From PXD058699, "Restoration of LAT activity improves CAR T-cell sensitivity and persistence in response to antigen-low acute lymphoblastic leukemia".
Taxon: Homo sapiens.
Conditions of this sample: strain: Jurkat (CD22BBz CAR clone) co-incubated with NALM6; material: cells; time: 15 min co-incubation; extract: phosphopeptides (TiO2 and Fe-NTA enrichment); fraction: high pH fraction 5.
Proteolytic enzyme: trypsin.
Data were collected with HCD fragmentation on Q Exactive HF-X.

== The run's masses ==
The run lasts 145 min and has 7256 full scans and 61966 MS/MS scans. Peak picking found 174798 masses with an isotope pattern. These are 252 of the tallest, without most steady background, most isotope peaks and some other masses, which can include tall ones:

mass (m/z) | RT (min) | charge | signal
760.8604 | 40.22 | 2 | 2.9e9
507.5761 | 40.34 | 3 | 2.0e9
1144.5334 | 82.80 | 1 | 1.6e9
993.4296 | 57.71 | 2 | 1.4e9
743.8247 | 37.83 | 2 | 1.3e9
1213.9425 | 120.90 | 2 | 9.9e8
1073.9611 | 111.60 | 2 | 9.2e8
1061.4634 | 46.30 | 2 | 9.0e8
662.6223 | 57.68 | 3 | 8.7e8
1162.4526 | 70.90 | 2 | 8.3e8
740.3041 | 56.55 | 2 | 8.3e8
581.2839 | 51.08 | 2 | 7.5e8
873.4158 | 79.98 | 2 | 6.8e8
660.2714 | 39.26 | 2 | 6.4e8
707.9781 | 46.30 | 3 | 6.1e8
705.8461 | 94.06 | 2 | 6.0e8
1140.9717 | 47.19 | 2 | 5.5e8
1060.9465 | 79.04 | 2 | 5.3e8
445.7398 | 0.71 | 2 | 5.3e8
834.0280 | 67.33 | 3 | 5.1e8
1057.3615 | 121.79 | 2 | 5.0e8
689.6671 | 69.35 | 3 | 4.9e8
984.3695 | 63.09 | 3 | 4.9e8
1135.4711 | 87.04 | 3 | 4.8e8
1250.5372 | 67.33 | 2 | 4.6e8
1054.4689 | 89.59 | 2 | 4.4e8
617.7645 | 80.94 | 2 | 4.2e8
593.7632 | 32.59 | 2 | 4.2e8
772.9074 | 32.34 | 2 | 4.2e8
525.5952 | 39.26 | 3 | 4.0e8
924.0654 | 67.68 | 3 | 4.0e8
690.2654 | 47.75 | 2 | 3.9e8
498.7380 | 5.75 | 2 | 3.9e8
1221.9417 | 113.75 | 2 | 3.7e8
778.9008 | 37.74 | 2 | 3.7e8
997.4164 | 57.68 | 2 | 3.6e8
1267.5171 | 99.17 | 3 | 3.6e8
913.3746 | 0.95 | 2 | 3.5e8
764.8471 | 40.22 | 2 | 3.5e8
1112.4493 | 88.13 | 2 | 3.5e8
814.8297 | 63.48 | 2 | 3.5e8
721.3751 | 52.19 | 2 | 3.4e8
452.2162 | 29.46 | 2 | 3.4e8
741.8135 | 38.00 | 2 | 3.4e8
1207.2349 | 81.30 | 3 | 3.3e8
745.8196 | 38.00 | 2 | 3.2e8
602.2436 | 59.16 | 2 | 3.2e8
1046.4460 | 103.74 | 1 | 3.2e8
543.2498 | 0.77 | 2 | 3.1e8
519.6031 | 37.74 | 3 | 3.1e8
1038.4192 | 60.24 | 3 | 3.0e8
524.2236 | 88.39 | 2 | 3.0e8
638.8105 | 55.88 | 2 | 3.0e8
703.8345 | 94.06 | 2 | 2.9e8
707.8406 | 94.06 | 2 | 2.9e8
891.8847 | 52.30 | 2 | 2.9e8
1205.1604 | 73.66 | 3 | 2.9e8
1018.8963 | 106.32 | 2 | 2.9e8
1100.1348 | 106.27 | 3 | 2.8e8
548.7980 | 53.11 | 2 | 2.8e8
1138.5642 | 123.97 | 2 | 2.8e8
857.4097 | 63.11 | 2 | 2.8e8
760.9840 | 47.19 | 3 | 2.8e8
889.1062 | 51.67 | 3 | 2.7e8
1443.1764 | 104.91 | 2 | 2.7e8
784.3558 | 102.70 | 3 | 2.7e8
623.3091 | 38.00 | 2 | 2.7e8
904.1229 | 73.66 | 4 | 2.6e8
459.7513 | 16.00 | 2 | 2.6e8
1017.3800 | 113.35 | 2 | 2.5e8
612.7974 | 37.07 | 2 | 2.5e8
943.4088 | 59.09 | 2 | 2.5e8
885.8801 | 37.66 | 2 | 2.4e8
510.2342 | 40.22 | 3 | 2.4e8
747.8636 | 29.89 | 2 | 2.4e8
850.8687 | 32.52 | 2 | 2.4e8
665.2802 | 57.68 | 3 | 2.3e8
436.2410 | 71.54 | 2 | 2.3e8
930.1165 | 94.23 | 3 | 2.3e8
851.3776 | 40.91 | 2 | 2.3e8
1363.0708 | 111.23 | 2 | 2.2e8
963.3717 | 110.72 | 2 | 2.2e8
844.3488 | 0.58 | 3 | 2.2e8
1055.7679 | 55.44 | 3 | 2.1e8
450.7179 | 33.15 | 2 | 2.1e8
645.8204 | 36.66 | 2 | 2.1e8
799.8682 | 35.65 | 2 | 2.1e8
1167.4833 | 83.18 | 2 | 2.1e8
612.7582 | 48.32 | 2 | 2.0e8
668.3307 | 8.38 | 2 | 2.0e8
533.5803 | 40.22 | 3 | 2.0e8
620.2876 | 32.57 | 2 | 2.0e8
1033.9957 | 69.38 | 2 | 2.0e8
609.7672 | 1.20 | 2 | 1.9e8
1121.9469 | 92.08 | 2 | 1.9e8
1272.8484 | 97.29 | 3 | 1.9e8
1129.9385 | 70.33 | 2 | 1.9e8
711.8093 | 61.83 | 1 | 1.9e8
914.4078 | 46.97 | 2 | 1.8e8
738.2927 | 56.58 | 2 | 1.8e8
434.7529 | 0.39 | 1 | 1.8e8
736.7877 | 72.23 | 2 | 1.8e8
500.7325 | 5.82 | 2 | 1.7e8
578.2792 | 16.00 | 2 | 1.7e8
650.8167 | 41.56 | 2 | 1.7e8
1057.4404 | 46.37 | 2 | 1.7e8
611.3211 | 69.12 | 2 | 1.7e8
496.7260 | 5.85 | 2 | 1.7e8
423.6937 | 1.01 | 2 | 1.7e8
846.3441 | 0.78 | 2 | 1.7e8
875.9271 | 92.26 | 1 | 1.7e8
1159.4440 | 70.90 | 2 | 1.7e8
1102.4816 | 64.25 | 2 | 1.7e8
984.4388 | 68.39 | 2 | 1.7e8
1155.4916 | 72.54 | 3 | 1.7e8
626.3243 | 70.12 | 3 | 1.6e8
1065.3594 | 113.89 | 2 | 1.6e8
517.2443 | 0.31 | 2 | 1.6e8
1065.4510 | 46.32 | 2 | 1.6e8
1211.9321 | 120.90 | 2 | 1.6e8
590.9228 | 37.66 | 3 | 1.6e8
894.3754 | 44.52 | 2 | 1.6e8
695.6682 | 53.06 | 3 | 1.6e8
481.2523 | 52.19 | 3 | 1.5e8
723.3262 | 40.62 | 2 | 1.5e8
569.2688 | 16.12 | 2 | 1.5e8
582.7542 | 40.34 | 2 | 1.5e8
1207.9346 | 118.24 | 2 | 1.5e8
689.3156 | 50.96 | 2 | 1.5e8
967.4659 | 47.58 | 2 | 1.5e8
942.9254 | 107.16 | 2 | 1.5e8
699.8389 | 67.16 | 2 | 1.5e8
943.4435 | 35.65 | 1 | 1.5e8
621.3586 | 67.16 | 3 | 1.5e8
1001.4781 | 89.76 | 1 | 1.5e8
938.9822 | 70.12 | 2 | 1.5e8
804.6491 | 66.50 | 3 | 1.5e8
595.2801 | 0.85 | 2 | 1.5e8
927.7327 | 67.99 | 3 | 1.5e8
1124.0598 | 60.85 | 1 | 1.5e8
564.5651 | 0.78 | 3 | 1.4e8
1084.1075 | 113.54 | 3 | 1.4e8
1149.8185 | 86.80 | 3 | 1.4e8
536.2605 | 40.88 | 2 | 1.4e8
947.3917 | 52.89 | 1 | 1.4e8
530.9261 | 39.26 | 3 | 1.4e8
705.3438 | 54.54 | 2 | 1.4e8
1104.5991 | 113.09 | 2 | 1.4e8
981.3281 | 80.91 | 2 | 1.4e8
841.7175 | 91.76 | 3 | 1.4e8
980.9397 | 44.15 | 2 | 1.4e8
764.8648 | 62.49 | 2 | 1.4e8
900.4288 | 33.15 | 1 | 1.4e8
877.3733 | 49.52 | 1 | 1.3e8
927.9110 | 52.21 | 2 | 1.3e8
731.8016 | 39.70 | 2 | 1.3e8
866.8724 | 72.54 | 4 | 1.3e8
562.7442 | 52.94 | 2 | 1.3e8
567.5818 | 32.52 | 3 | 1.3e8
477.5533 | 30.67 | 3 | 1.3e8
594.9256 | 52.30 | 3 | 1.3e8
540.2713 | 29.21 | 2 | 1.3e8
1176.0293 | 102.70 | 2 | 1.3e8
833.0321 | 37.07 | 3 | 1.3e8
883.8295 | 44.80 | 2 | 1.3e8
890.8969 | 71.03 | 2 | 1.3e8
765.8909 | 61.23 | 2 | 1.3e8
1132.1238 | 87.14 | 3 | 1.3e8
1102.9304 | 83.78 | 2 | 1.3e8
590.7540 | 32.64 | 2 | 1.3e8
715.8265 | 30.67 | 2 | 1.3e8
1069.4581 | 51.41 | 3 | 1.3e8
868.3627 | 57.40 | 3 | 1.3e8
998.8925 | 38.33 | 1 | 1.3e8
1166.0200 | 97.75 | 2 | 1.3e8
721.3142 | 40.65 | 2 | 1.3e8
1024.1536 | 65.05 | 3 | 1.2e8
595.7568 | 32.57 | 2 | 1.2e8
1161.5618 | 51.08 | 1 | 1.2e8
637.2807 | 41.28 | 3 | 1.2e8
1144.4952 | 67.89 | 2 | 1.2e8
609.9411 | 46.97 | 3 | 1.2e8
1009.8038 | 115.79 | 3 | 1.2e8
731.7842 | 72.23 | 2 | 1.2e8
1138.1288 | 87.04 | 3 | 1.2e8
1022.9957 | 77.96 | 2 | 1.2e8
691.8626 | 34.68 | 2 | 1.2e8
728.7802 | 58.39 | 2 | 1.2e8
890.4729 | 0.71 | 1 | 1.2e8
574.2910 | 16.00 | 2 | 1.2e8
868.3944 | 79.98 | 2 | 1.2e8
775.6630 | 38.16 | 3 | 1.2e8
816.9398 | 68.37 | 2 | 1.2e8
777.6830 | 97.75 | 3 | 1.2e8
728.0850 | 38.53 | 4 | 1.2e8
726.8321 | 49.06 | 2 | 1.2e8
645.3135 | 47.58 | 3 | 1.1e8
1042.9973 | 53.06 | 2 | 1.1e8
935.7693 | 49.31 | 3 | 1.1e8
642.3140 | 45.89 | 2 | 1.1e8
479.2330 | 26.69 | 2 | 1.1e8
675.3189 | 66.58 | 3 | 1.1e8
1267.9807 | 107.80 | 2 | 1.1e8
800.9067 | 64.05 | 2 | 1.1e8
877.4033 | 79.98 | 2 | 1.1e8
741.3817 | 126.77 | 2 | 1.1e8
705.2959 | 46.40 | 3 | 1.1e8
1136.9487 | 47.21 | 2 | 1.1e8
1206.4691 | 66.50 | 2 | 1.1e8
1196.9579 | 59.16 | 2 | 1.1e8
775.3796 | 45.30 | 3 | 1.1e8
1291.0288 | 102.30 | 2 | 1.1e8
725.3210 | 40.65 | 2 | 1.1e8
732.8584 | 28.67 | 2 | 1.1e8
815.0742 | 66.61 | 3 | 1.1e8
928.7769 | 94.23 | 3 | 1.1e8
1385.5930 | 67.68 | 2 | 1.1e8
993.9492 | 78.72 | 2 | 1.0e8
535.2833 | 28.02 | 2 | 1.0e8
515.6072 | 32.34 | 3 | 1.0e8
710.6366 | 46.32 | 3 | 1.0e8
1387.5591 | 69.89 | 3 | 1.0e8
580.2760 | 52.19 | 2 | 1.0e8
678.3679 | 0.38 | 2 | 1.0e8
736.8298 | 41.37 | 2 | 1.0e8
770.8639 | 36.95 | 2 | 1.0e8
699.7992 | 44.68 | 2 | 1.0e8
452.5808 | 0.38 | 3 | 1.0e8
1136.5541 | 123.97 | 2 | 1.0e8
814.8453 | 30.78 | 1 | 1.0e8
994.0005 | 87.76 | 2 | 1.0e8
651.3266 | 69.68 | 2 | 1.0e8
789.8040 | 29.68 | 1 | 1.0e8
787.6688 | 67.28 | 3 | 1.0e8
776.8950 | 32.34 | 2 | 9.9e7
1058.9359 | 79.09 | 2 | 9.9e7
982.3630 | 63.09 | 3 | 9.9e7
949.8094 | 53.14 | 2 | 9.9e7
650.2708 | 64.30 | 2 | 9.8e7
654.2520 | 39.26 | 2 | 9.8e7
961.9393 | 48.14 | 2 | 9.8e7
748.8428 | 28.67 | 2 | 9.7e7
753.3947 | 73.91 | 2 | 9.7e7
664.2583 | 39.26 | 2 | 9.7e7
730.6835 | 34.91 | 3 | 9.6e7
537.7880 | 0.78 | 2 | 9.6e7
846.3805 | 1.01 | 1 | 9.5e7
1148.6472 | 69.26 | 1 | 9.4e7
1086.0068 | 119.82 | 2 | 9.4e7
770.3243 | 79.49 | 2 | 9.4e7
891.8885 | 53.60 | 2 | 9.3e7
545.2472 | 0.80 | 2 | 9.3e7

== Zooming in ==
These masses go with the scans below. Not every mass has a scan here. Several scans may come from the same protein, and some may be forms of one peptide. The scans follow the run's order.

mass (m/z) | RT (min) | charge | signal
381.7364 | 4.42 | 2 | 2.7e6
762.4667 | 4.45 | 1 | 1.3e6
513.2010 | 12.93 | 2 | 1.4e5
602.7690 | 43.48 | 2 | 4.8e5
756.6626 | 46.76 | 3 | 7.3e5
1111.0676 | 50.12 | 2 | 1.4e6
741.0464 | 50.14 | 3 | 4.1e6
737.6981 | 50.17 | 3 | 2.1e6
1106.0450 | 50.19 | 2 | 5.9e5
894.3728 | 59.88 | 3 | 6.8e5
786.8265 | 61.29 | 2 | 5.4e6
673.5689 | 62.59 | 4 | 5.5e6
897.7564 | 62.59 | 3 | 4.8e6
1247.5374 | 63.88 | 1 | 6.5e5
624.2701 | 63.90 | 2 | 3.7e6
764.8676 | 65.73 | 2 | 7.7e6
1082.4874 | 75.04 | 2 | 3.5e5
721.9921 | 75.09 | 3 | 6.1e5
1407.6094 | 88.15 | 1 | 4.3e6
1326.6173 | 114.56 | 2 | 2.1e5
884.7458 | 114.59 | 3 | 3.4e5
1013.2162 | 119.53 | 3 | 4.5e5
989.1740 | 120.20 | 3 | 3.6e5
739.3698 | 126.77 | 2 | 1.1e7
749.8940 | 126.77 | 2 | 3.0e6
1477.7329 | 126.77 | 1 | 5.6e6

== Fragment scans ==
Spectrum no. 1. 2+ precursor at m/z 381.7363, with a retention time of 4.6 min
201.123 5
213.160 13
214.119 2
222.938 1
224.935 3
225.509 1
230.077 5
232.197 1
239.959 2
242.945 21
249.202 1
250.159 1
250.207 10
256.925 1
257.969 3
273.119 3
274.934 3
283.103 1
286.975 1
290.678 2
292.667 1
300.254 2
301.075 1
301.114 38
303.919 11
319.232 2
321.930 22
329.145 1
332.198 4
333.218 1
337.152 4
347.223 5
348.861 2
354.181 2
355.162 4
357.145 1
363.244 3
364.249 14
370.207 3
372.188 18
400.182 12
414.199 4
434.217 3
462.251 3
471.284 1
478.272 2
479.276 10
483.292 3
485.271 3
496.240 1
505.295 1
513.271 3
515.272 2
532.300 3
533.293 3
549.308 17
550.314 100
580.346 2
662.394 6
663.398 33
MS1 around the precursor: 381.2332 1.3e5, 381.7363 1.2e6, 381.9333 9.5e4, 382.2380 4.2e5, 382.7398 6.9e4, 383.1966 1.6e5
What each peak is:
ion	m/z
b_2	213.160
internal-NV	214.119
internal-DN	230.077
y_2-H2O	232.197
y_2	250.207
internal-ADN	301.114
internal-DNV	329.145
y_3-NH3	347.223
y_3	364.249
internal-ADNV	400.182
internal-IADN	414.199
y_4-NH3	462.251
y_4	479.276
a_5	485.271
b_5-NH3	496.240
b_5	513.271
y_5-H2O	532.300
y_5	550.314
y_6	663.398
Peptide call: VIADNVK[+4.0251] (99%)
Protein: Triosephosphate isomerase (TPI1, P60174)

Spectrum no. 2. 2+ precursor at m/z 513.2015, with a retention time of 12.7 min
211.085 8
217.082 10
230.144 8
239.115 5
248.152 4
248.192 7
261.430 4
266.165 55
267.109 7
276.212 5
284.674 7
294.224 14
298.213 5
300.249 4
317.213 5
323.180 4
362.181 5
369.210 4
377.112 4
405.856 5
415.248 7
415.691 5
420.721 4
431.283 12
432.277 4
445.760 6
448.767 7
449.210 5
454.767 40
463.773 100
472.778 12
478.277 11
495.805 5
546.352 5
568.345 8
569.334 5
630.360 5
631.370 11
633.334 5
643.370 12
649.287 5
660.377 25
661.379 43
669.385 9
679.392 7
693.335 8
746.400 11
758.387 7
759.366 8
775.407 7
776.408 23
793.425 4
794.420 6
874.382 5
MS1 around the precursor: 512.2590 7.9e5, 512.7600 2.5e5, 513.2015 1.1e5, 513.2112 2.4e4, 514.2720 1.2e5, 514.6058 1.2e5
What each peak is: no ion series assigned
Peptide call: unidentified

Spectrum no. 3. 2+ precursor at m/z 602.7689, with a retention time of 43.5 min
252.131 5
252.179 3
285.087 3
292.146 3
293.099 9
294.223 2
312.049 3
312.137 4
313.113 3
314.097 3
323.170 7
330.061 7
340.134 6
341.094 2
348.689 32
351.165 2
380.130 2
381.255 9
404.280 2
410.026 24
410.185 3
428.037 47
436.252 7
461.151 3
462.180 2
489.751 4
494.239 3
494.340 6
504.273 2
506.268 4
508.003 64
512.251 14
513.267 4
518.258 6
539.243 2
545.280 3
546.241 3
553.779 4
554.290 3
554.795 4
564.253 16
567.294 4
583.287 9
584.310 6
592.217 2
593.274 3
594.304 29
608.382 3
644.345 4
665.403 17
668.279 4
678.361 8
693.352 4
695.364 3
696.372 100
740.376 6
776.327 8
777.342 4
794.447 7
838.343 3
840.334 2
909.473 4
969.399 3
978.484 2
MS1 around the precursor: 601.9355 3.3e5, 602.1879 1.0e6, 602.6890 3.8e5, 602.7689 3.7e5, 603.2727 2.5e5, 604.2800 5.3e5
What each peak is:
ion	m/z
y_2	294.223
b_4-H3PO4	313.113
y_3	381.255
y_9-H3PO4++	489.751
y_4	494.340
y_10-H3PO4++	518.258
prec-H3PO4++	553.779
y_5	608.382
y_6	665.403
y_7	794.447
y_8	909.473
Peptide call: AGS[+79.9663]DEGNLSLR[+6.0201] (90%)
Protein: Unconventional myosin-XVIIIb (MYO18B, Q8IUG5)

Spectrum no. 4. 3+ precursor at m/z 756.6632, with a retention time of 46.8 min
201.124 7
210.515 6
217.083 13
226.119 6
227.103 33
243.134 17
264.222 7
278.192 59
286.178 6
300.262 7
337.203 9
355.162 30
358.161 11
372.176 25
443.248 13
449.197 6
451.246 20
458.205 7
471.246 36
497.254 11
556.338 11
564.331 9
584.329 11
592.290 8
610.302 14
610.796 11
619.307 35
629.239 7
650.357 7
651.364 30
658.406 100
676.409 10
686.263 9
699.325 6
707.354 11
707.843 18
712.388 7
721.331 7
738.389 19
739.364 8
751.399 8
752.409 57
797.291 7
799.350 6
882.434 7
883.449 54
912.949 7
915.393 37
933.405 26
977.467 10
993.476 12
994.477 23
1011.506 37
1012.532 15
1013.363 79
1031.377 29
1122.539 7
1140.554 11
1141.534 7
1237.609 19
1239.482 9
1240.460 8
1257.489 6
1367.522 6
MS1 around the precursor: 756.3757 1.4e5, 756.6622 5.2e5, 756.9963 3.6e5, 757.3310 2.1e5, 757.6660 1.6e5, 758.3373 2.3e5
What each peak is:
ion	m/z
internal-SI	201.124
b_2	217.083
internal-PE	227.103
y_3	337.203
internal-PEQ	355.162
y_4	451.246
y_9-H2O++	497.254
y_5	564.331
y_11-H2O++	610.302
y_11-NH3++	610.796
y_11++	619.307
b_11++	629.239
y_6	651.364
b_7-H3PO4	721.331
y_7	752.409
y_8	883.449
y_17-H3PO4++	912.949
y_18-H3PO4++	977.467
y_9-NH3	994.477
y_9	1011.506
b_9-H2O	1013.363
b_9	1031.377
y_10-H2O	1122.539
y_10	1140.554
y_11	1237.609
b_11-H2O	1239.482
b_11-NH3	1240.460
b_11	1257.489
b_12-H2O	1367.522
Peptide call: ESEGSR[+6.0201]S[+79.9663]PDPEQMTSINGEK[+4.0251] (70%); ESEGS[+79.9663]R[+6.0201]SPDPEQMTSINGEK[+4.0251] (30%)
Protein: Unconventional myosin-XVIIIb (MYO18B, Q8IUG5)

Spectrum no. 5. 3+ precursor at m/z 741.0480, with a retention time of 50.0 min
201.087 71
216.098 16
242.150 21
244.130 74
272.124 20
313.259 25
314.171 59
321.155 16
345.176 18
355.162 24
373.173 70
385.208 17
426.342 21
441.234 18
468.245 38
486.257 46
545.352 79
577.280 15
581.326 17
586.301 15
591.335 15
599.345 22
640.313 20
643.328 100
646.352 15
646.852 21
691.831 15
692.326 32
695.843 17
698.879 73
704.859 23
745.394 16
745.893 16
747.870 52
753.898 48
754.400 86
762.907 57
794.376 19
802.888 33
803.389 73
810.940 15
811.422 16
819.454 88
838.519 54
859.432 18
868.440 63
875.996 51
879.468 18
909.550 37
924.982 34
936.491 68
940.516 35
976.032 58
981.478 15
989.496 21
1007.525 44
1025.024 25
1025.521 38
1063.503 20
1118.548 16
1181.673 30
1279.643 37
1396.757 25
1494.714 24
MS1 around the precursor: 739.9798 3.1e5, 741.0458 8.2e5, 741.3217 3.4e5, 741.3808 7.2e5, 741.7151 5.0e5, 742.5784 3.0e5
What each peak is:
ion	m/z
internal-AE	201.087
internal-QS	216.098
internal-LQ	242.150
b_3	244.130
internal-AAE	272.124
y_2	313.259
internal-AEL	314.171
a_4	345.176
b_4-H2O	355.162
b_4	373.173
internal-AAEL	385.208
y_3	426.342
b_5-H2O	468.245
b_5	486.257
b_6-H2O	581.326
y_12-H3PO4++	591.335
b_6	599.345
y_13-NH3++	695.843
y_14-H3PO4++	698.879
y_14++	747.870
y_15-H3PO4++	762.907
y_15-H2O++	802.888
y_15-NH3++	803.389
y_16-H3PO4++	819.454
y_8-H3PO4	838.519
y_16-H2O++	859.432
y_16++	868.440
y_17-H3PO4++	875.996
y_7	879.468
y_9-H3PO4	909.550
y_17++	924.982
y_8	936.491
y_18-H3PO4++	940.516
y_19-H3PO4++	976.032
y_18++	989.496
y_9	1007.525
y_19++	1025.024
y_19++ iso1	1025.521
y_10-NH3	1118.548
y_12-H3PO4	1181.673
y_12	1279.643
y_14-H3PO4	1396.757
y_14	1494.714
Peptide call: TAAELLQSQGSQAGGS[+79.9663]QTLK[+4.0251]R[+6.0201] (65%); TAAELLQSQGSQAGGSQT[+79.9663]LK[+4.0251]R[+6.0201] (30%)
Protein: Septin-6 (SEPTIN6, Q14141)

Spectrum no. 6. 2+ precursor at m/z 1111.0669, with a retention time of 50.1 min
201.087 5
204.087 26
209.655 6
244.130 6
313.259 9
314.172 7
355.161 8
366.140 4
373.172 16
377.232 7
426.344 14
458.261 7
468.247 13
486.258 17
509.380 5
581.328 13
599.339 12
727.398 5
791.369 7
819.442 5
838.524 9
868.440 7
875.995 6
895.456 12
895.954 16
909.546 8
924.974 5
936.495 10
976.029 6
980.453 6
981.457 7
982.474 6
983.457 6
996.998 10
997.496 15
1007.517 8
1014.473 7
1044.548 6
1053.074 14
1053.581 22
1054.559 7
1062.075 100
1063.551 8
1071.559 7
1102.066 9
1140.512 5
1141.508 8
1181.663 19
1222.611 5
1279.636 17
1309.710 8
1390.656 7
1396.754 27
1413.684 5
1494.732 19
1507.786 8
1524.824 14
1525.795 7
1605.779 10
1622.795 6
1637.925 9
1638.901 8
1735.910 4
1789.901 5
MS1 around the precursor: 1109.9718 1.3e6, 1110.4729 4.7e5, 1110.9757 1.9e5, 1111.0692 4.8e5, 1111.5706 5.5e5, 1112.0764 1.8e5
What each peak is:
ion	m/z
internal-AE	201.087
b_3	244.130
y_2	313.259
internal-AEL	314.172
b_4-H2O	355.161
b_4	373.172
y_3	426.344
a_5	458.261
b_5-H2O	468.247
b_5	486.258
y_4-H3PO4	509.380
b_6-H2O	581.328
b_6	599.339
b_7	727.398
y_16-H3PO4++	819.442
y_8-H3PO4	838.524
y_16++	868.440
y_17-H3PO4++	875.995
y_9-H3PO4	909.546
y_17++	924.974
y_8	936.495
y_19-H3PO4++	976.029
b_10-NH3	982.474
y_9	1007.517
prec-H3PO4++	1062.075
prec-H2O++	1102.066
y_12-H3PO4	1181.663
y_11	1222.611
y_12	1279.636
y_13-H3PO4	1309.710
y_13-NH3	1390.656
y_14-H3PO4	1396.754
y_14	1494.732
y_15-H3PO4	1524.824
y_15-NH3	1605.779
y_15	1622.795
Peptide call: TAAELLQSQGSQAGGSQT[+79.9663]LK[+4.0251]R[+6.0201] (75%); TAAELLQSQGSQAGGS[+79.9663]QTLK[+4.0251]R[+6.0201] (20%)
Protein: Septin-6 (SEPTIN6, Q14141)

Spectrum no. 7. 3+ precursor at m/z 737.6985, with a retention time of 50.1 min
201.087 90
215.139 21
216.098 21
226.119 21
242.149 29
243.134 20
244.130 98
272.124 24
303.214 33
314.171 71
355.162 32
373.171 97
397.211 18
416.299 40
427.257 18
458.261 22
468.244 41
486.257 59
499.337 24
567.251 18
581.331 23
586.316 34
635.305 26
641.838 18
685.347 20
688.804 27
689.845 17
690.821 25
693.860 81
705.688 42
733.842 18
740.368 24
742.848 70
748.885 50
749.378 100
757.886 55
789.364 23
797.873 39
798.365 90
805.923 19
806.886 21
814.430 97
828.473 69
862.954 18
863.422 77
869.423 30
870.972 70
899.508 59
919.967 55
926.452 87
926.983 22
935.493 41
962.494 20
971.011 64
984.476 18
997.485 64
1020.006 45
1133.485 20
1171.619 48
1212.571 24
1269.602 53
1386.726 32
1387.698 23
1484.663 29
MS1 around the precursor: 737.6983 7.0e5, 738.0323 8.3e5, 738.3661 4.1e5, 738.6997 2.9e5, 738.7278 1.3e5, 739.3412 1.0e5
What each peak is:
ion	m/z
internal-AE	201.087
internal-EL-CO	215.139
internal-QS	216.098
b_3-H2O	226.119
internal-LQ	242.149
internal-EL	243.134
b_3	244.130
internal-AAE	272.124
y_2	303.214
internal-AEL	314.171
b_4-H2O	355.162
b_4	373.171
y_3	416.299
internal-AELL	427.257
a_5	458.261
b_5-H2O	468.244
b_5	486.257
y_4-H3PO4	499.337
b_6-H2O	581.331
y_12-H3PO4++	586.316
y_12++	635.305
y_13-NH3++	690.821
y_14-H3PO4++	693.860
y_14-H2O++	733.842
y_14++	742.848
y_15-H3PO4++	757.886
y_15-H2O++	797.873
y_15-NH3++	798.365
y_15++	806.886
b_8	814.430
y_8-H3PO4	828.473
y_16++	863.422
y_7	869.423
y_17-H3PO4++	870.972
y_9-H3PO4	899.508
y_17++	919.967
y_8	926.452
y_18-H3PO4++	935.493
y_19-H3PO4++	971.011
y_18++	984.476
y_9	997.485
y_19++	1020.006
y_12-H3PO4	1171.619
y_11	1212.571
y_12	1269.602
y_14-H3PO4	1386.726
y_14	1484.663
Peptide call: TAAELLQSQGSQAGGSQT[+79.9663]LKR (70%); TAAELLQSQGSQAGGS[+79.9663]QTLKR (30%)
Protein: Septin-6 (SEPTIN6, Q14141)

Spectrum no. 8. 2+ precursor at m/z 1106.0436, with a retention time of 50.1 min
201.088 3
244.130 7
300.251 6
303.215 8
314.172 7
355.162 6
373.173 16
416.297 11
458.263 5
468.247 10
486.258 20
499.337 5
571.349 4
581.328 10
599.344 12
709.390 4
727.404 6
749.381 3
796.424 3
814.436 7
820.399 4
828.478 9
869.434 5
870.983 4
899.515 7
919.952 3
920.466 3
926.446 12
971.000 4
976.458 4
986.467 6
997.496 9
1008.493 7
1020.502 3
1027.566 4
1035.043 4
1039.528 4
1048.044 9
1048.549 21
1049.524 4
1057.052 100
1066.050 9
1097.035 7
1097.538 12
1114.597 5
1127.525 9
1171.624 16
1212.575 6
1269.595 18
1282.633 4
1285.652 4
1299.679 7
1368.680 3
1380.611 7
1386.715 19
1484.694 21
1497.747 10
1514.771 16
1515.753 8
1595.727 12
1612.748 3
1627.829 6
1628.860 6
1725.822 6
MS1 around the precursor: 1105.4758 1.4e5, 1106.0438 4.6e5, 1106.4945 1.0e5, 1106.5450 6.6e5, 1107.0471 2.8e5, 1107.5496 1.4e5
What each peak is:
ion	m/z
internal-AE	201.088
b_3	244.130
y_2	303.215
internal-AEL	314.172
b_4-H2O	355.162
b_4	373.173
y_3	416.297
a_5	458.263
b_5-H2O	468.247
b_5	486.258
y_4-H3PO4	499.337
a_6	571.349
b_6-H2O	581.328
b_6	599.344
b_7-H2O	709.390
b_7	727.404
b_8-H2O	796.424
b_8	814.436
y_8-H3PO4	828.478
y_7	869.434
y_17-H3PO4++	870.983
y_9-H3PO4	899.515
y_17++	919.952
y_8	926.446
y_19-H3PO4++	971.000
y_9	997.496
y_10-H3PO4	1027.566
prec-H3PO4++	1057.052
prec-H2O++	1097.035
prec-NH3++	1097.538
y_11-H3PO4	1114.597
y_12-H3PO4	1171.624
y_11	1212.575
y_12	1269.595
b_13	1285.652
y_13-H3PO4	1299.679
y_13-NH3	1380.611
y_14-H3PO4	1386.715
y_14	1484.694
y_15-H3PO4	1514.771
y_15-NH3	1595.727
y_15	1612.748
y_16-H3PO4	1627.829
y_16	1725.822
Peptide call: TAAELLQSQGSQAGGSQT[+79.9663]LKR (80%); TAAELLQSQGSQAGGS[+79.9663]QTLKR (20%)
Protein: Septin-6 (SEPTIN6, Q14141)

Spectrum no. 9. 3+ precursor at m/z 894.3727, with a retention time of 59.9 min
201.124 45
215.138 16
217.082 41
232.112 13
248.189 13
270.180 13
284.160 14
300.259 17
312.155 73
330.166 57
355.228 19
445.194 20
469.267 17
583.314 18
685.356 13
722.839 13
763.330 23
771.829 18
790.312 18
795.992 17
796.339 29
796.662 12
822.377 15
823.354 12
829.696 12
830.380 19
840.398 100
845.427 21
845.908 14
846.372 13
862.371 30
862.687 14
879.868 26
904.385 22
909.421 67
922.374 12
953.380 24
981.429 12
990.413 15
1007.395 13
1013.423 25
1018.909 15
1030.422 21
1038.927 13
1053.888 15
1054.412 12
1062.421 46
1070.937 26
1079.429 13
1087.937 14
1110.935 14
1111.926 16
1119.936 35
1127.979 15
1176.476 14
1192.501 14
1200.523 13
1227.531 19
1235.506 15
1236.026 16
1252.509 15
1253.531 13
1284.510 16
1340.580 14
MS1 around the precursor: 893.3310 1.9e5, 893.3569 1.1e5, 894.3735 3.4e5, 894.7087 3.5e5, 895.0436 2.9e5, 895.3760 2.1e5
What each peak is:
ion	m/z
b_2	201.124
internal-SE	217.082
b_3-H2O	312.155
b_3	330.166
y_3	355.228
internal-SELD	445.194
y_4	469.267
y_5	583.314
y_13-H3PO4++	722.839
y_13++	771.829
y_7	840.398
y_15++	879.868
y_8-H3PO4	909.421
y_16++	953.380
y_8	1007.395
y_18-H3PO4++	1013.423
y_17++	1018.909
y_18-CH4SO++	1030.422
y_18++	1062.421
y_19-H3PO4++	1070.937
y_19-CH4SO++	1087.937
y_19-H2O++	1110.935
y_19++	1119.936
y_20++	1176.476
y_22-CH4SO++	1252.509
y_22++	1284.510
y_11	1340.580
Peptide call: ISELDSMM[+15.9949]SESDNSK[+4.0251]S[+79.9663]PC[+57.0215]NNGFK[+4.0251] (85%); ISELDSM[+15.9949]MSESDNSK[+4.0251]S[+79.9663]PC[+57.0215]NNGFK[+4.0251] (10%)
Protein: ORC ubiquitin ligase 1 (OBI1, Q5W0B1)

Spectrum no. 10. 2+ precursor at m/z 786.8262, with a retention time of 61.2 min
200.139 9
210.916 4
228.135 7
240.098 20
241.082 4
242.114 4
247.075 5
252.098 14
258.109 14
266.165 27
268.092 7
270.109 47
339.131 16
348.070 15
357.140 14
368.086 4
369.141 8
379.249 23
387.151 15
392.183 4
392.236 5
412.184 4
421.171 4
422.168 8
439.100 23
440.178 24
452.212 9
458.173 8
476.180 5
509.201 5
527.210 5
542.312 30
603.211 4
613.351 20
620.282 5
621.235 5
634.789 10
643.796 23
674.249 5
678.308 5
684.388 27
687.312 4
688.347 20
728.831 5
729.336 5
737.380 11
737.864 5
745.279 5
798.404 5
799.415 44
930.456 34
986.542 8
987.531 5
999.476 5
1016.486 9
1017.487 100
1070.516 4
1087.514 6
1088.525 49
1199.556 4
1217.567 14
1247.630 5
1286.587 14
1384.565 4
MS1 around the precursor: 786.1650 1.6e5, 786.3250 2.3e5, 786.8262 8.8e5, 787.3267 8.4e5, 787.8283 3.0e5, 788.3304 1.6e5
What each peak is:
ion	m/z
internal-MD	247.075
b_3-H3PO4	258.109
y_2	266.165
internal-S[+79.9663]EA	368.086
y_3	379.249
b_4-H3PO4	387.151
internal-YLD	392.183
internal-DAAY	421.171
y_4	542.312
y_5	613.351
y_12-H3PO4++	643.796
y_6	684.388
y_13-H3PO4++	687.312
y_7	799.415
y_8	930.456
y_9-H2O	999.476
y_9	1017.487
y_10-H2O	1070.516
y_10	1088.525
y_11-H2O	1199.556
y_11	1217.567
y_12-H3PO4	1286.587
y_12	1384.565
Peptide call: TSS[+79.9663]EASMDAAYLDK[+4.0251] (98%)
Protein: ORC ubiquitin ligase 1 (OBI1, Q5W0B1)

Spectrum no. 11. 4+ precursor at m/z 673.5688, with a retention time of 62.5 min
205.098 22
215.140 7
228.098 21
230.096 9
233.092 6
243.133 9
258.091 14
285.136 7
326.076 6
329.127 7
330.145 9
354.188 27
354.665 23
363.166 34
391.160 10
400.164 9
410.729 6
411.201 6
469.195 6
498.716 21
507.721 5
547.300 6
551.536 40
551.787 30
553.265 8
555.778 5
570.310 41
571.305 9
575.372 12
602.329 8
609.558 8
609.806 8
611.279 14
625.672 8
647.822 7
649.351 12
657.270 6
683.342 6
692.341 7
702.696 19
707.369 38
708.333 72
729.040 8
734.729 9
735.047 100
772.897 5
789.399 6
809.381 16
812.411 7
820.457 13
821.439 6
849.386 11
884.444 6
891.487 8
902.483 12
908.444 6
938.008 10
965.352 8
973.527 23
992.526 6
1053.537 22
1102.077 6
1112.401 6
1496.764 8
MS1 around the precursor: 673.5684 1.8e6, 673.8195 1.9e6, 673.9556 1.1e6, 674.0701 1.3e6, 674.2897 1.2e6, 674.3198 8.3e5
What each peak is:
ion	m/z
internal-GF	205.098
b_3-H3PO4	228.098
internal-PC[+57.0215]-CO	230.096
internal-PC[+57.0215]	258.091
b_3	326.076
internal-PC[+57.0215]A	329.127
y_6++	354.188
b_4-H3PO4	391.160
internal-PC[+57.0215]AA	400.164
y_7++	410.729
y_10++	547.300
internal-PGAPET	553.265
y_5	570.310
y_18+++	625.672
y_19+++	649.351
y_20+++	702.696
y_6	707.369
y_21+++	735.047
y_15++	772.897
y_22+++	789.399
y_7	820.457
y_8	891.487
y_17++	902.483
y_18++	938.008
y_19++	973.527
y_9	992.526
y_20++	1053.537
y_21++	1102.077
Peptide call: SAS[+79.9663]YPC[+57.0215]AAPR[+6.0201]PGAPETTALHGGFQR[+6.0201] (55%); S[+79.9663]ASYPC[+57.0215]AAPR[+6.0201]PGAPETTALHGGFQR[+6.0201] (40%)
Protein: Autophagy-related protein 9A (ATG9A, Q7Z3C6)

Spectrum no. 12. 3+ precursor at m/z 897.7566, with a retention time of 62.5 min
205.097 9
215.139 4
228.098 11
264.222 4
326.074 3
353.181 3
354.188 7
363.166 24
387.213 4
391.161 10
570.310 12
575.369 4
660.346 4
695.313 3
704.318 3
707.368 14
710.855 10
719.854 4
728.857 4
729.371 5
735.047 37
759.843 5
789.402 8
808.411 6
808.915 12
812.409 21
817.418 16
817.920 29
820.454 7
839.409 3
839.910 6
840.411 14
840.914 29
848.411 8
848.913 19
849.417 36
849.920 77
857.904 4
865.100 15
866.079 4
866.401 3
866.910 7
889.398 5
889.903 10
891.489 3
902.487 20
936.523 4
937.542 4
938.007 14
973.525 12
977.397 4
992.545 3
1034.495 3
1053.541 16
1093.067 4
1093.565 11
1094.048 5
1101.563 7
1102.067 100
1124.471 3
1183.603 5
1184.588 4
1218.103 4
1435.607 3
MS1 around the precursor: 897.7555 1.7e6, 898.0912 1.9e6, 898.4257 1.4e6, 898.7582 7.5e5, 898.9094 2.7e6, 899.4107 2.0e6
What each peak is:
ion	m/z
b_3-H3PO4	228.098
b_3	326.074
y_6++	354.188
b_4-H3PO4	391.161
y_5	570.310
y_12++	660.346
y_6	707.368
y_22+++	789.402
y_7	820.454
prec-H3PO4+++	865.100
y_8	891.489
y_17++	902.487
y_18++	938.007
y_19++	973.525
y_9	992.545
y_20++	1053.541
y_21-H2O++	1093.067
y_21++	1102.067
y_22++	1183.603
y_23-H3PO4++	1218.103
Peptide call: SAS[+79.9663]YPC[+57.0215]AAPR[+6.0201]PGAPETTALHGGFQR[+6.0201] (65%); S[+79.9663]ASYPC[+57.0215]AAPR[+6.0201]PGAPETTALHGGFQR[+6.0201] (30%)
Protein: Autophagy-related protein 9A (ATG9A, Q7Z3C6)

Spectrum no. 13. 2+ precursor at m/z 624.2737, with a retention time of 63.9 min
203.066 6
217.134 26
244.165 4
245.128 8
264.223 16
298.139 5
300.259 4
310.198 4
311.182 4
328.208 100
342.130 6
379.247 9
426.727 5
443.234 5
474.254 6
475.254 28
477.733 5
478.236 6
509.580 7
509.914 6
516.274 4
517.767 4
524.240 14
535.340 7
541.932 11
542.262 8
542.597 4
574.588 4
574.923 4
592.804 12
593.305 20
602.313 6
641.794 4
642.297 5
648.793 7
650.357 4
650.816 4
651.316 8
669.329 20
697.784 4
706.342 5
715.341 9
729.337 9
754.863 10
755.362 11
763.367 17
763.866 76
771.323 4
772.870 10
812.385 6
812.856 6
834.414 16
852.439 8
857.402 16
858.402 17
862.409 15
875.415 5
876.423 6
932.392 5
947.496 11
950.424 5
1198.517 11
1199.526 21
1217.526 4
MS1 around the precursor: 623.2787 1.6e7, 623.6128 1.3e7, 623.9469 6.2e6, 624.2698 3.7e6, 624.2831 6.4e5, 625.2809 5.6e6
What each peak is:
ion	m/z
b_2	203.066
y_2	264.223
b_3-H2O	298.139
y_3	379.247
y_9-H3PO4++	474.254
y_10-H3PO4++	517.767
y_5	535.340
y_6	650.357
b_8-H3PO4	771.323
y_8-H3PO4	834.414
y_8	932.392
y_9-H3PO4	947.496
Peptide call: DSLS[+79.9663]DDGVDLK[+4.0251] (90%)
Protein: Tyrosine-protein kinase Lyn (LYN, P07948)

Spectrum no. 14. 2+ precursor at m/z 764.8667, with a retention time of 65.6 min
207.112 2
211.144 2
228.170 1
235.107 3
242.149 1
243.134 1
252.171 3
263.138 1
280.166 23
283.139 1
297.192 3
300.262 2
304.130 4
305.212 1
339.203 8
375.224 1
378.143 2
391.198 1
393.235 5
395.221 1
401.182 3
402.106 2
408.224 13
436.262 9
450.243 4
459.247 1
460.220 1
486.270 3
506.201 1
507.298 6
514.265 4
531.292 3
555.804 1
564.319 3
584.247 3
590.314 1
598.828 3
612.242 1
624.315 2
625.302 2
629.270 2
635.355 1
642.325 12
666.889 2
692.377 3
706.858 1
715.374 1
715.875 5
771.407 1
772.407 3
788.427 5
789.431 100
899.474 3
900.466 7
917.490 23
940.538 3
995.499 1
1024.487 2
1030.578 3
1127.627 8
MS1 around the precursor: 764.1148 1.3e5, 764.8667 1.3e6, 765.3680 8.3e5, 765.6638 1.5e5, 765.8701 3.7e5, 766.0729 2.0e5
What each peak is:
ion	m/z
a_2	207.112
internal-PL	211.144
b_2	235.107
internal-LQ	242.149
internal-QPG	283.139
b_3-H3PO4	304.130
y_3	339.203
internal-S[+79.9663]PL	378.143
y_8++	395.221
b_4-H3PO4	401.182
b_3	402.106
y_4	436.262
y_9-H2O++	450.243
y_9++	459.247
internal-S[+79.9663]PLQ	506.201
y_5	507.298
b_5-H3PO4	514.265
y_11-NH3++	555.804
y_11++	564.319
a_5	584.247
y_12-H3PO4++	598.828
b_5	612.242
y_6	635.355
b_6-H3PO4	642.325
y_7	692.377
prec-H3PO4++	715.875
y_8-NH3	772.407
y_8	789.431
y_9-H2O	899.474
y_9-NH3	900.466
y_9	917.490
b_10-H3PO4	995.499
y_10	1030.578
y_11	1127.627
Peptide call: SFS[+79.9663]PLQPGQAPTGR[+6.0201] (98%)
Protein: Autophagy-related protein 9A (ATG9A, Q7Z3C6)

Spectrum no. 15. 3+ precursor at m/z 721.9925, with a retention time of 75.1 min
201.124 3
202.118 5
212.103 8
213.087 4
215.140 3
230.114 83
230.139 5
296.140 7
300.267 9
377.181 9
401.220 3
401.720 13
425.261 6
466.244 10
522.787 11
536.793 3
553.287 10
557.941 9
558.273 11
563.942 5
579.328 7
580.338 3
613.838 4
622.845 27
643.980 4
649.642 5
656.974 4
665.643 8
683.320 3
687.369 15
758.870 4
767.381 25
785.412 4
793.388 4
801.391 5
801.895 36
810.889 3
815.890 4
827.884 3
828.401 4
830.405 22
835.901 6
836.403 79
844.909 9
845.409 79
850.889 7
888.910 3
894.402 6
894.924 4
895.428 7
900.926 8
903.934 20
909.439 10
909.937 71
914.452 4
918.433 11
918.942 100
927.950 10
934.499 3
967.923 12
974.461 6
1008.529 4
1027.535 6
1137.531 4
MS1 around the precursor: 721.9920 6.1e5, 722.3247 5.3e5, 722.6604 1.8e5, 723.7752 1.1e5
What each peak is:
ion	m/z
internal-SL	201.124
a_2	202.118
b_2-H2O	212.103
b_2-NH3	213.087
b_2	230.114
b_3	377.181
y_7++	401.720
y_8++	466.244
y_9++	522.787
y_5	553.287
y_10++	579.328
y_11-H2O++	613.838
y_11++	622.845
y_12++	687.369
y_13-NH3++	758.870
y_13++	767.381
y_7-NH3	785.412
y_14-H3PO4++	801.895
y_15-H3PO4++	845.409
y_14++	850.889
y_15++	894.402
y_8-NH3	914.452
y_16-H3PO4++	918.942
y_16++	967.923
y_9-NH3	1027.535
Peptide call: TQFSS[+79.9663]C[+57.0215]ESLLESR[+6.0201]PSMGR[+6.0201] (95%)
Protein: Unconventional myosin-XVIIIb (MYO18B, Q8IUG5)

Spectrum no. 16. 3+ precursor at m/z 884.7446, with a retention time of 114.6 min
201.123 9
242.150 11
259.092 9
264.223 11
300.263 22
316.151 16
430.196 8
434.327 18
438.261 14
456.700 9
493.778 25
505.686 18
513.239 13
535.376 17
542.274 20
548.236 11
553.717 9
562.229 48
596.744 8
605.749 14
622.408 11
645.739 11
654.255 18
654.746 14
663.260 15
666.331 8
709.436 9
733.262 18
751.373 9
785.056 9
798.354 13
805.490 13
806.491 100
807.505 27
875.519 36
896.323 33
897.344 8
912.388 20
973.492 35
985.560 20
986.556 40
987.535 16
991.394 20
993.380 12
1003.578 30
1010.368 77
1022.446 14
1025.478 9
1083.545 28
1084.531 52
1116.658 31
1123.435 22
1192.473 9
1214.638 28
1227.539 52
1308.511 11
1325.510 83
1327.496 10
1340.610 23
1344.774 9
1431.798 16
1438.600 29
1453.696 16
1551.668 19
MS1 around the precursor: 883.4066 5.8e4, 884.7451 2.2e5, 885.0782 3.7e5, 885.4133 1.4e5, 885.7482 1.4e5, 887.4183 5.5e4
What each peak is:
ion	m/z
internal-LS	201.123
internal-IQ	242.150
y_2	264.223
internal-LSD	316.151
internal-NLSD	430.196
y_4	434.327
y_9-H3PO4++	438.261
b_9-H3PO4++	456.700
b_9++	505.686
b_10-H3PO4++	513.239
y_5	535.376
y_10-H2O++	542.274
b_10-NH3++	553.717
b_10++	562.229
b_11-H2O++	596.744
b_11++	605.749
y_6	622.408
b_12-H2O++	654.255
b_12-NH3++	654.746
b_12++	663.260
y_7	709.436
b_7	733.262
b_8-H3PO4	798.354
y_8	806.491
y_9-H3PO4	875.519
b_8	896.323
b_9-H3PO4	912.388
y_9	973.492
y_10-H3PO4	1003.578
b_9	1010.368
b_10-H3PO4	1025.478
y_10-H2O	1083.545
y_10-NH3	1084.531
y_11-H3PO4	1116.658
b_11-H2O	1192.473
y_11	1214.638
b_12-H3PO4	1227.539
b_12	1325.510
b_13-H3PO4	1340.610
y_13-H3PO4	1344.774
y_14-H3PO4	1431.798
b_13	1438.600
b_14-H3PO4	1453.696
b_14	1551.668
Peptide call: R[+6.0201]SDS[+79.9663]SGGYNLSDIIQS[+79.9663]PSSTGLLK[+4.0251] (40%); R[+6.0201]SDSS[+79.9663]GGYNLSDIIQS[+79.9663]PSSTGLLK[+4.0251] (35%); R[+6.0201]S[+79.9663]DSSGGYNLSDIIQS[+79.9663]PSSTGLLK[+4.0251] (25%)
Protein: Inhibitor of Bruton tyrosine kinase (IBTK, Q9P2D0)

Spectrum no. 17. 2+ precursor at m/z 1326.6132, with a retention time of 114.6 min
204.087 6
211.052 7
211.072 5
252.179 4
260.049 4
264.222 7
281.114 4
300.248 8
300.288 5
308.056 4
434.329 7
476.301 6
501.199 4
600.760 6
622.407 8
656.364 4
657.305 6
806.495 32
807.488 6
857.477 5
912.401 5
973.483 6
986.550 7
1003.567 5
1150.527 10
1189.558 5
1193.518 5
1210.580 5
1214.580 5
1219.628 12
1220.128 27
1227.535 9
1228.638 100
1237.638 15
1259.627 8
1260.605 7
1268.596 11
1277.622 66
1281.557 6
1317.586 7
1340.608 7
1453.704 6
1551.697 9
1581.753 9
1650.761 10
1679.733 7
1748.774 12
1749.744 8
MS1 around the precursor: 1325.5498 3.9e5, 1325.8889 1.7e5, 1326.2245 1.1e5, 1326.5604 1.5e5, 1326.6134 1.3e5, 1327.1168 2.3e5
What each peak is:
ion	m/z
y_2	264.222
y_4	434.329
y_6	622.407
y_8	806.495
b_9-H3PO4	912.401
y_9	973.483
y_10-H3PO4	1003.567
y_22-NH3++	1193.518
b_12-H3PO4	1227.535
prec-H3PO4++	1277.622
b_13-H3PO4	1340.608
b_14-H3PO4	1453.704
b_14	1551.697
b_15-H3PO4	1581.753
b_15	1679.733
b_16-H3PO4	1748.774
Peptide call: R[+6.0201]SDS[+79.9663]SGGYNLSDIIQS[+79.9663]PSSTGLLK[+4.0251] (25%); R[+6.0201]SDSS[+79.9663]GGYNLSDIIQS[+79.9663]PSSTGLLK[+4.0251] (25%); R[+6.0201]S[+79.9663]DSSGGYNLSDIIQS[+79.9663]PSSTGLLK[+4.0251] (25%); R[+6.0201]SDSSGGYNLS[+79.9663]DIIQS[+79.9663]PSSTGLLK[+4.0251] (15%)
Protein: Inhibitor of Bruton tyrosine kinase (IBTK, Q9P2D0)

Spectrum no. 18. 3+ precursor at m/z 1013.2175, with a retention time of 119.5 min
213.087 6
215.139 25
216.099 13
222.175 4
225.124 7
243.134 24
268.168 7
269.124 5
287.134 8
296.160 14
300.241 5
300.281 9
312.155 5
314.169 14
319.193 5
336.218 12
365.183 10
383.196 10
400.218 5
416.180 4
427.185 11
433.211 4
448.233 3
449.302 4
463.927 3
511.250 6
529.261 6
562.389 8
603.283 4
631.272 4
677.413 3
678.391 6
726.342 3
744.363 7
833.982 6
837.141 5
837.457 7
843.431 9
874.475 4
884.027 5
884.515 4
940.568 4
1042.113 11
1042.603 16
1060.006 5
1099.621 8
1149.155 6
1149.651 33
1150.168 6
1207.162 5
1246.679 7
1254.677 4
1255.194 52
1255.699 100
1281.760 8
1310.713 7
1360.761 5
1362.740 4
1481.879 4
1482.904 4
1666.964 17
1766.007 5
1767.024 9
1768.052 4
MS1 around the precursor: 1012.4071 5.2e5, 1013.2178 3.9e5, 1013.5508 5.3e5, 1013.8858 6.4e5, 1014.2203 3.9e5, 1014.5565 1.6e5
What each peak is:
ion	m/z
internal-PD	213.087
a_2	215.139
internal-SQ	216.099
y_2	222.175
b_2-H2O	225.124
b_2	243.134
internal-ASQ-H2O	269.124
internal-ASQ	287.134
b_3-H2O	296.160
internal-PDV	312.155
b_3	314.169
y_3-NH3	319.193
y_3	336.218
b_4-H2O	383.196
internal-LASQ	400.218
internal-PDVD	427.185
internal-DGFL	433.211
y_4	449.302
b_5-H2O	511.250
b_5	529.261
y_5	562.389
internal-PDVDGF	631.272
y_6	677.413
y_16++	833.982
y_20++	1042.113
y_21++	1099.621
y_22++	1149.155
y_10	1149.651
y_24-NH3++	1246.679
y_24++	1255.194
y_24++ iso1	1255.699
y_11	1281.760
y_25-NH3++	1310.713
y_26++	1362.740
y_13	1481.879
y_16	1666.964
Peptide call: ELASQPDVDGFLVGGASLK[+4.0251]PEFVDIINAK[+4.0251] (99%)
Protein: Triosephosphate isomerase (TPI1, P60174)

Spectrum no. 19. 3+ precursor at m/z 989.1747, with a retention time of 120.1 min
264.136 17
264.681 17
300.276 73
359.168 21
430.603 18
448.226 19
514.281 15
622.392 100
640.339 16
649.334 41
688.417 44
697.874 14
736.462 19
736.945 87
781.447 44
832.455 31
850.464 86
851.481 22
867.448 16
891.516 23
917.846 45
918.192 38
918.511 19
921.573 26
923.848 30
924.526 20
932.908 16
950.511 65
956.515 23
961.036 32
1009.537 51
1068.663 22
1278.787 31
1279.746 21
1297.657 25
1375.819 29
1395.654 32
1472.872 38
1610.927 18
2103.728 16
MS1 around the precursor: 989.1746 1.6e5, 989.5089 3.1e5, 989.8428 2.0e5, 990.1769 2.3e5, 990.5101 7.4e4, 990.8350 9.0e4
What each peak is:
ion	m/z
y_6	622.392
b_5	649.334
y_13++	688.417
y_14++	736.945
b_6	781.447
b_7-H3PO4	850.464
y_9	921.573
prec-H3PO4+++	956.515
y_19++	1009.537
y_12	1278.787
y_13	1375.819
b_12-H3PO4	1395.654
y_14	1472.872
Peptide call: IR[+6.0201]EEDK[+4.0251]S[+79.9663]PPPSS[+79.9663]PPPLFSVIPGGFIK[+4.0251] (70%); IR[+6.0201]EEDK[+4.0251]S[+79.9663]PPPS[+79.9663]SPPPLFSVIPGGFIK[+4.0251] (20%)
Protein: Unconventional myosin-XVIIIb (MYO18B, Q8IUG5)

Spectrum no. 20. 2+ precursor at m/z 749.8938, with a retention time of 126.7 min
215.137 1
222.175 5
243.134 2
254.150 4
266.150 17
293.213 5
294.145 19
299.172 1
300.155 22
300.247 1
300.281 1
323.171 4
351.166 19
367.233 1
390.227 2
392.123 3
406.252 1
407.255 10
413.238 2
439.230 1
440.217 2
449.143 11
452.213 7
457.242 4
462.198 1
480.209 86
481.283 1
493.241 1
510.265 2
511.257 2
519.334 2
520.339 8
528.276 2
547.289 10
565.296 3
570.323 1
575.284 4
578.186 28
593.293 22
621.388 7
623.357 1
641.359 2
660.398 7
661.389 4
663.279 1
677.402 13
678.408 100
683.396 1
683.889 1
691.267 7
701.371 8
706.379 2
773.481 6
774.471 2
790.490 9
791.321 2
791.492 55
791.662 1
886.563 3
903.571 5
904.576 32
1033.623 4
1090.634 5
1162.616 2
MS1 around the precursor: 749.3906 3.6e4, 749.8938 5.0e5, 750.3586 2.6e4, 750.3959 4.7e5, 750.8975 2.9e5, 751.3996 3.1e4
What each peak is:
ion	m/z
internal-TL	215.137
y_2	222.175
internal-EL	243.134
y_3	293.213
internal-LNA	299.172
internal-LGE	300.155
y_4-NH3	390.227
b_3-NH3	392.123
y_4	407.255
internal-LGEL	413.238
b_4-NH3	449.143
y_5	520.339
b_5-NH3	578.186
y_6	621.388
y_7-H2O	660.398
y_7-NH3	661.389
y_7	678.408
b_6-NH3	691.267
y_8-H2O	773.481
y_8-NH3	774.471
y_8	791.492
y_9-H2O	886.563
y_9	904.576
y_10	1033.623
y_11	1090.634
Peptide call: QS[+79.9663]LGELIGTLNAAK[+4.0251] (99%)
Protein: Triosephosphate isomerase (TPI1, P60174)

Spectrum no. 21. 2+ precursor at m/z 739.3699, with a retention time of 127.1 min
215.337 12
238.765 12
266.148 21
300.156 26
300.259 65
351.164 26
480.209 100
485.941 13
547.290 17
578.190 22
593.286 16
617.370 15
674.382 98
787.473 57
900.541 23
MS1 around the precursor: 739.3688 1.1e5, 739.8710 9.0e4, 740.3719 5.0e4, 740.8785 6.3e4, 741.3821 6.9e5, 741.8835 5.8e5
What each peak is:
ion	m/z
internal-LGE	300.156
b_4-H3PO4	351.164
b_5-H3PO4	480.209
b_5	578.190
b_6-H3PO4	593.286
y_6	617.370
y_7	674.382
y_8	787.473
y_9	900.541
Peptide call: [-17.0265]-QS[+79.9663]LGELIGTLNAAK (90%)
Protein: Triosephosphate isomerase (TPI1, P60174)

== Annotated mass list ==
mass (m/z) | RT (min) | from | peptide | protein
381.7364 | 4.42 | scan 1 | VIADNVK[+4.0251] | TPI1
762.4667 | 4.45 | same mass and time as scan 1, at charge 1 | VIADNVK[+4.0251] | TPI1
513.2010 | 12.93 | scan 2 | not assigned | -
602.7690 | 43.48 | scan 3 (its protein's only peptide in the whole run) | AGS[+79.9663]DEGNLSLR[+6.0201] | MYO18B (rests on one peptide)
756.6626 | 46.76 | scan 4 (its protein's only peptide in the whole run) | ESEGSR[+6.0201]S[+79.9663]PDPEQMTSINGEK[+4.0251] (site uncertain) | MYO18B (rests on one peptide)
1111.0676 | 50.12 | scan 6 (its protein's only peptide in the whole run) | TAAELLQSQGSQAGGSQT[+79.9663]LK[+4.0251]R[+6.0201] (site uncertain) | SEPTIN6 (rests on one peptide)
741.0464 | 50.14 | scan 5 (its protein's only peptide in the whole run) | TAAELLQSQGSQAGGS[+79.9663]QTLK[+4.0251]R[+6.0201] (site uncertain) | SEPTIN6 (rests on one peptide)
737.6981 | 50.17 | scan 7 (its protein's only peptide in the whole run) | TAAELLQSQGSQAGGSQT[+79.9663]LKR (site uncertain) | SEPTIN6 (rests on one peptide)
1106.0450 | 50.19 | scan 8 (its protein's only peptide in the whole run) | TAAELLQSQGSQAGGSQT[+79.9663]LKR (site uncertain) | SEPTIN6 (rests on one peptide)
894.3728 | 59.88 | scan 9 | ISELDSMM[+15.9949]SESDNSK[+4.0251]S[+79.9663]PC[+57.0215]NNGFK[+4.0251] (site uncertain) | OBI1
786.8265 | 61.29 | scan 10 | TSS[+79.9663]EASMDAAYLDK[+4.0251] | OBI1
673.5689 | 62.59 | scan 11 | SAS[+79.9663]YPC[+57.0215]AAPR[+6.0201]PGAPETTALHGGFQR[+6.0201] (site uncertain) | ATG9A
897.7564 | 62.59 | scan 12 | SAS[+79.9663]YPC[+57.0215]AAPR[+6.0201]PGAPETTALHGGFQR[+6.0201] (site uncertain) | ATG9A
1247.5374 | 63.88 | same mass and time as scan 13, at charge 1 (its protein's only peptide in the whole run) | DSLS[+79.9663]DDGVDLK[+4.0251] | LYN (rests on one peptide)
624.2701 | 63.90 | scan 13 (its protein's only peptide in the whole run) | DSLS[+79.9663]DDGVDLK[+4.0251] | LYN (rests on one peptide)
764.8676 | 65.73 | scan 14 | SFS[+79.9663]PLQPGQAPTGR[+6.0201] | ATG9A
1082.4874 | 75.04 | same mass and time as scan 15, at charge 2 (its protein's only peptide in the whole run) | TQFSS[+79.9663]C[+57.0215]ESLLESR[+6.0201]PSMGR[+6.0201] | MYO18B (rests on one peptide)
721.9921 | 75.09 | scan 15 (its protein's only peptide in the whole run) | TQFSS[+79.9663]C[+57.0215]ESLLESR[+6.0201]PSMGR[+6.0201] | MYO18B (rests on one peptide)
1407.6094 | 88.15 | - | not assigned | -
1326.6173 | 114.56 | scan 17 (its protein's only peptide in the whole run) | R[+6.0201]SDS[+79.9663]SGGYNLSDIIQS[+79.9663]PSSTGLLK[+4.0251] (site uncertain) | IBTK (rests on one peptide)
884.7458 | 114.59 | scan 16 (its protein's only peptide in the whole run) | R[+6.0201]SDS[+79.9663]SGGYNLSDIIQS[+79.9663]PSSTGLLK[+4.0251] (site uncertain) | IBTK (rests on one peptide)
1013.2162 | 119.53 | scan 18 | ELASQPDVDGFLVGGASLK[+4.0251]PEFVDIINAK[+4.0251] | TPI1
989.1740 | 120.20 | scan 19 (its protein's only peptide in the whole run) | IR[+6.0201]EEDK[+4.0251]S[+79.9663]PPPSS[+79.9663]PPPLFSVIPGGFIK[+4.0251] (site uncertain) | MYO18B (rests on one peptide)
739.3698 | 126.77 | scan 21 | [-17.0265]-QS[+79.9663]LGELIGTLNAAK | TPI1
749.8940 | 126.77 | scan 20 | QS[+79.9663]LGELIGTLNAAK[+4.0251] | TPI1
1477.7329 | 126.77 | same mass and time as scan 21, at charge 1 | [-17.0265]-QS[+79.9663]LGELIGTLNAAK | TPI1

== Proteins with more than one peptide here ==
- Scans 1, 18, 20 and 21: 3 peptides of Triosephosphate isomerase (TPI1, P60174). These scans cover residues 20-33, 150-156 and 220-248 of its 249 residues.
- Scans 3, 4, 15 and 19: 4 peptides of Unconventional myosin-XVIIIb (MYO18B, Q8IUG5). These scans cover residues 14-39, 108-127, 2294-2304 and 2346-2363 of its 2567 residues.
- Scans 9 and 10: 2 peptides of ORC ubiquitin ligase 1 (OBI1, Q5W0B1). These scans cover residues 524-560 of its 726 residues.
- Scans 11, 12 and 14: 2 peptides of Autophagy-related protein 9A (ATG9A, Q7Z3C6). These scans cover residues 654-667 and 759-783 of its 839 residues.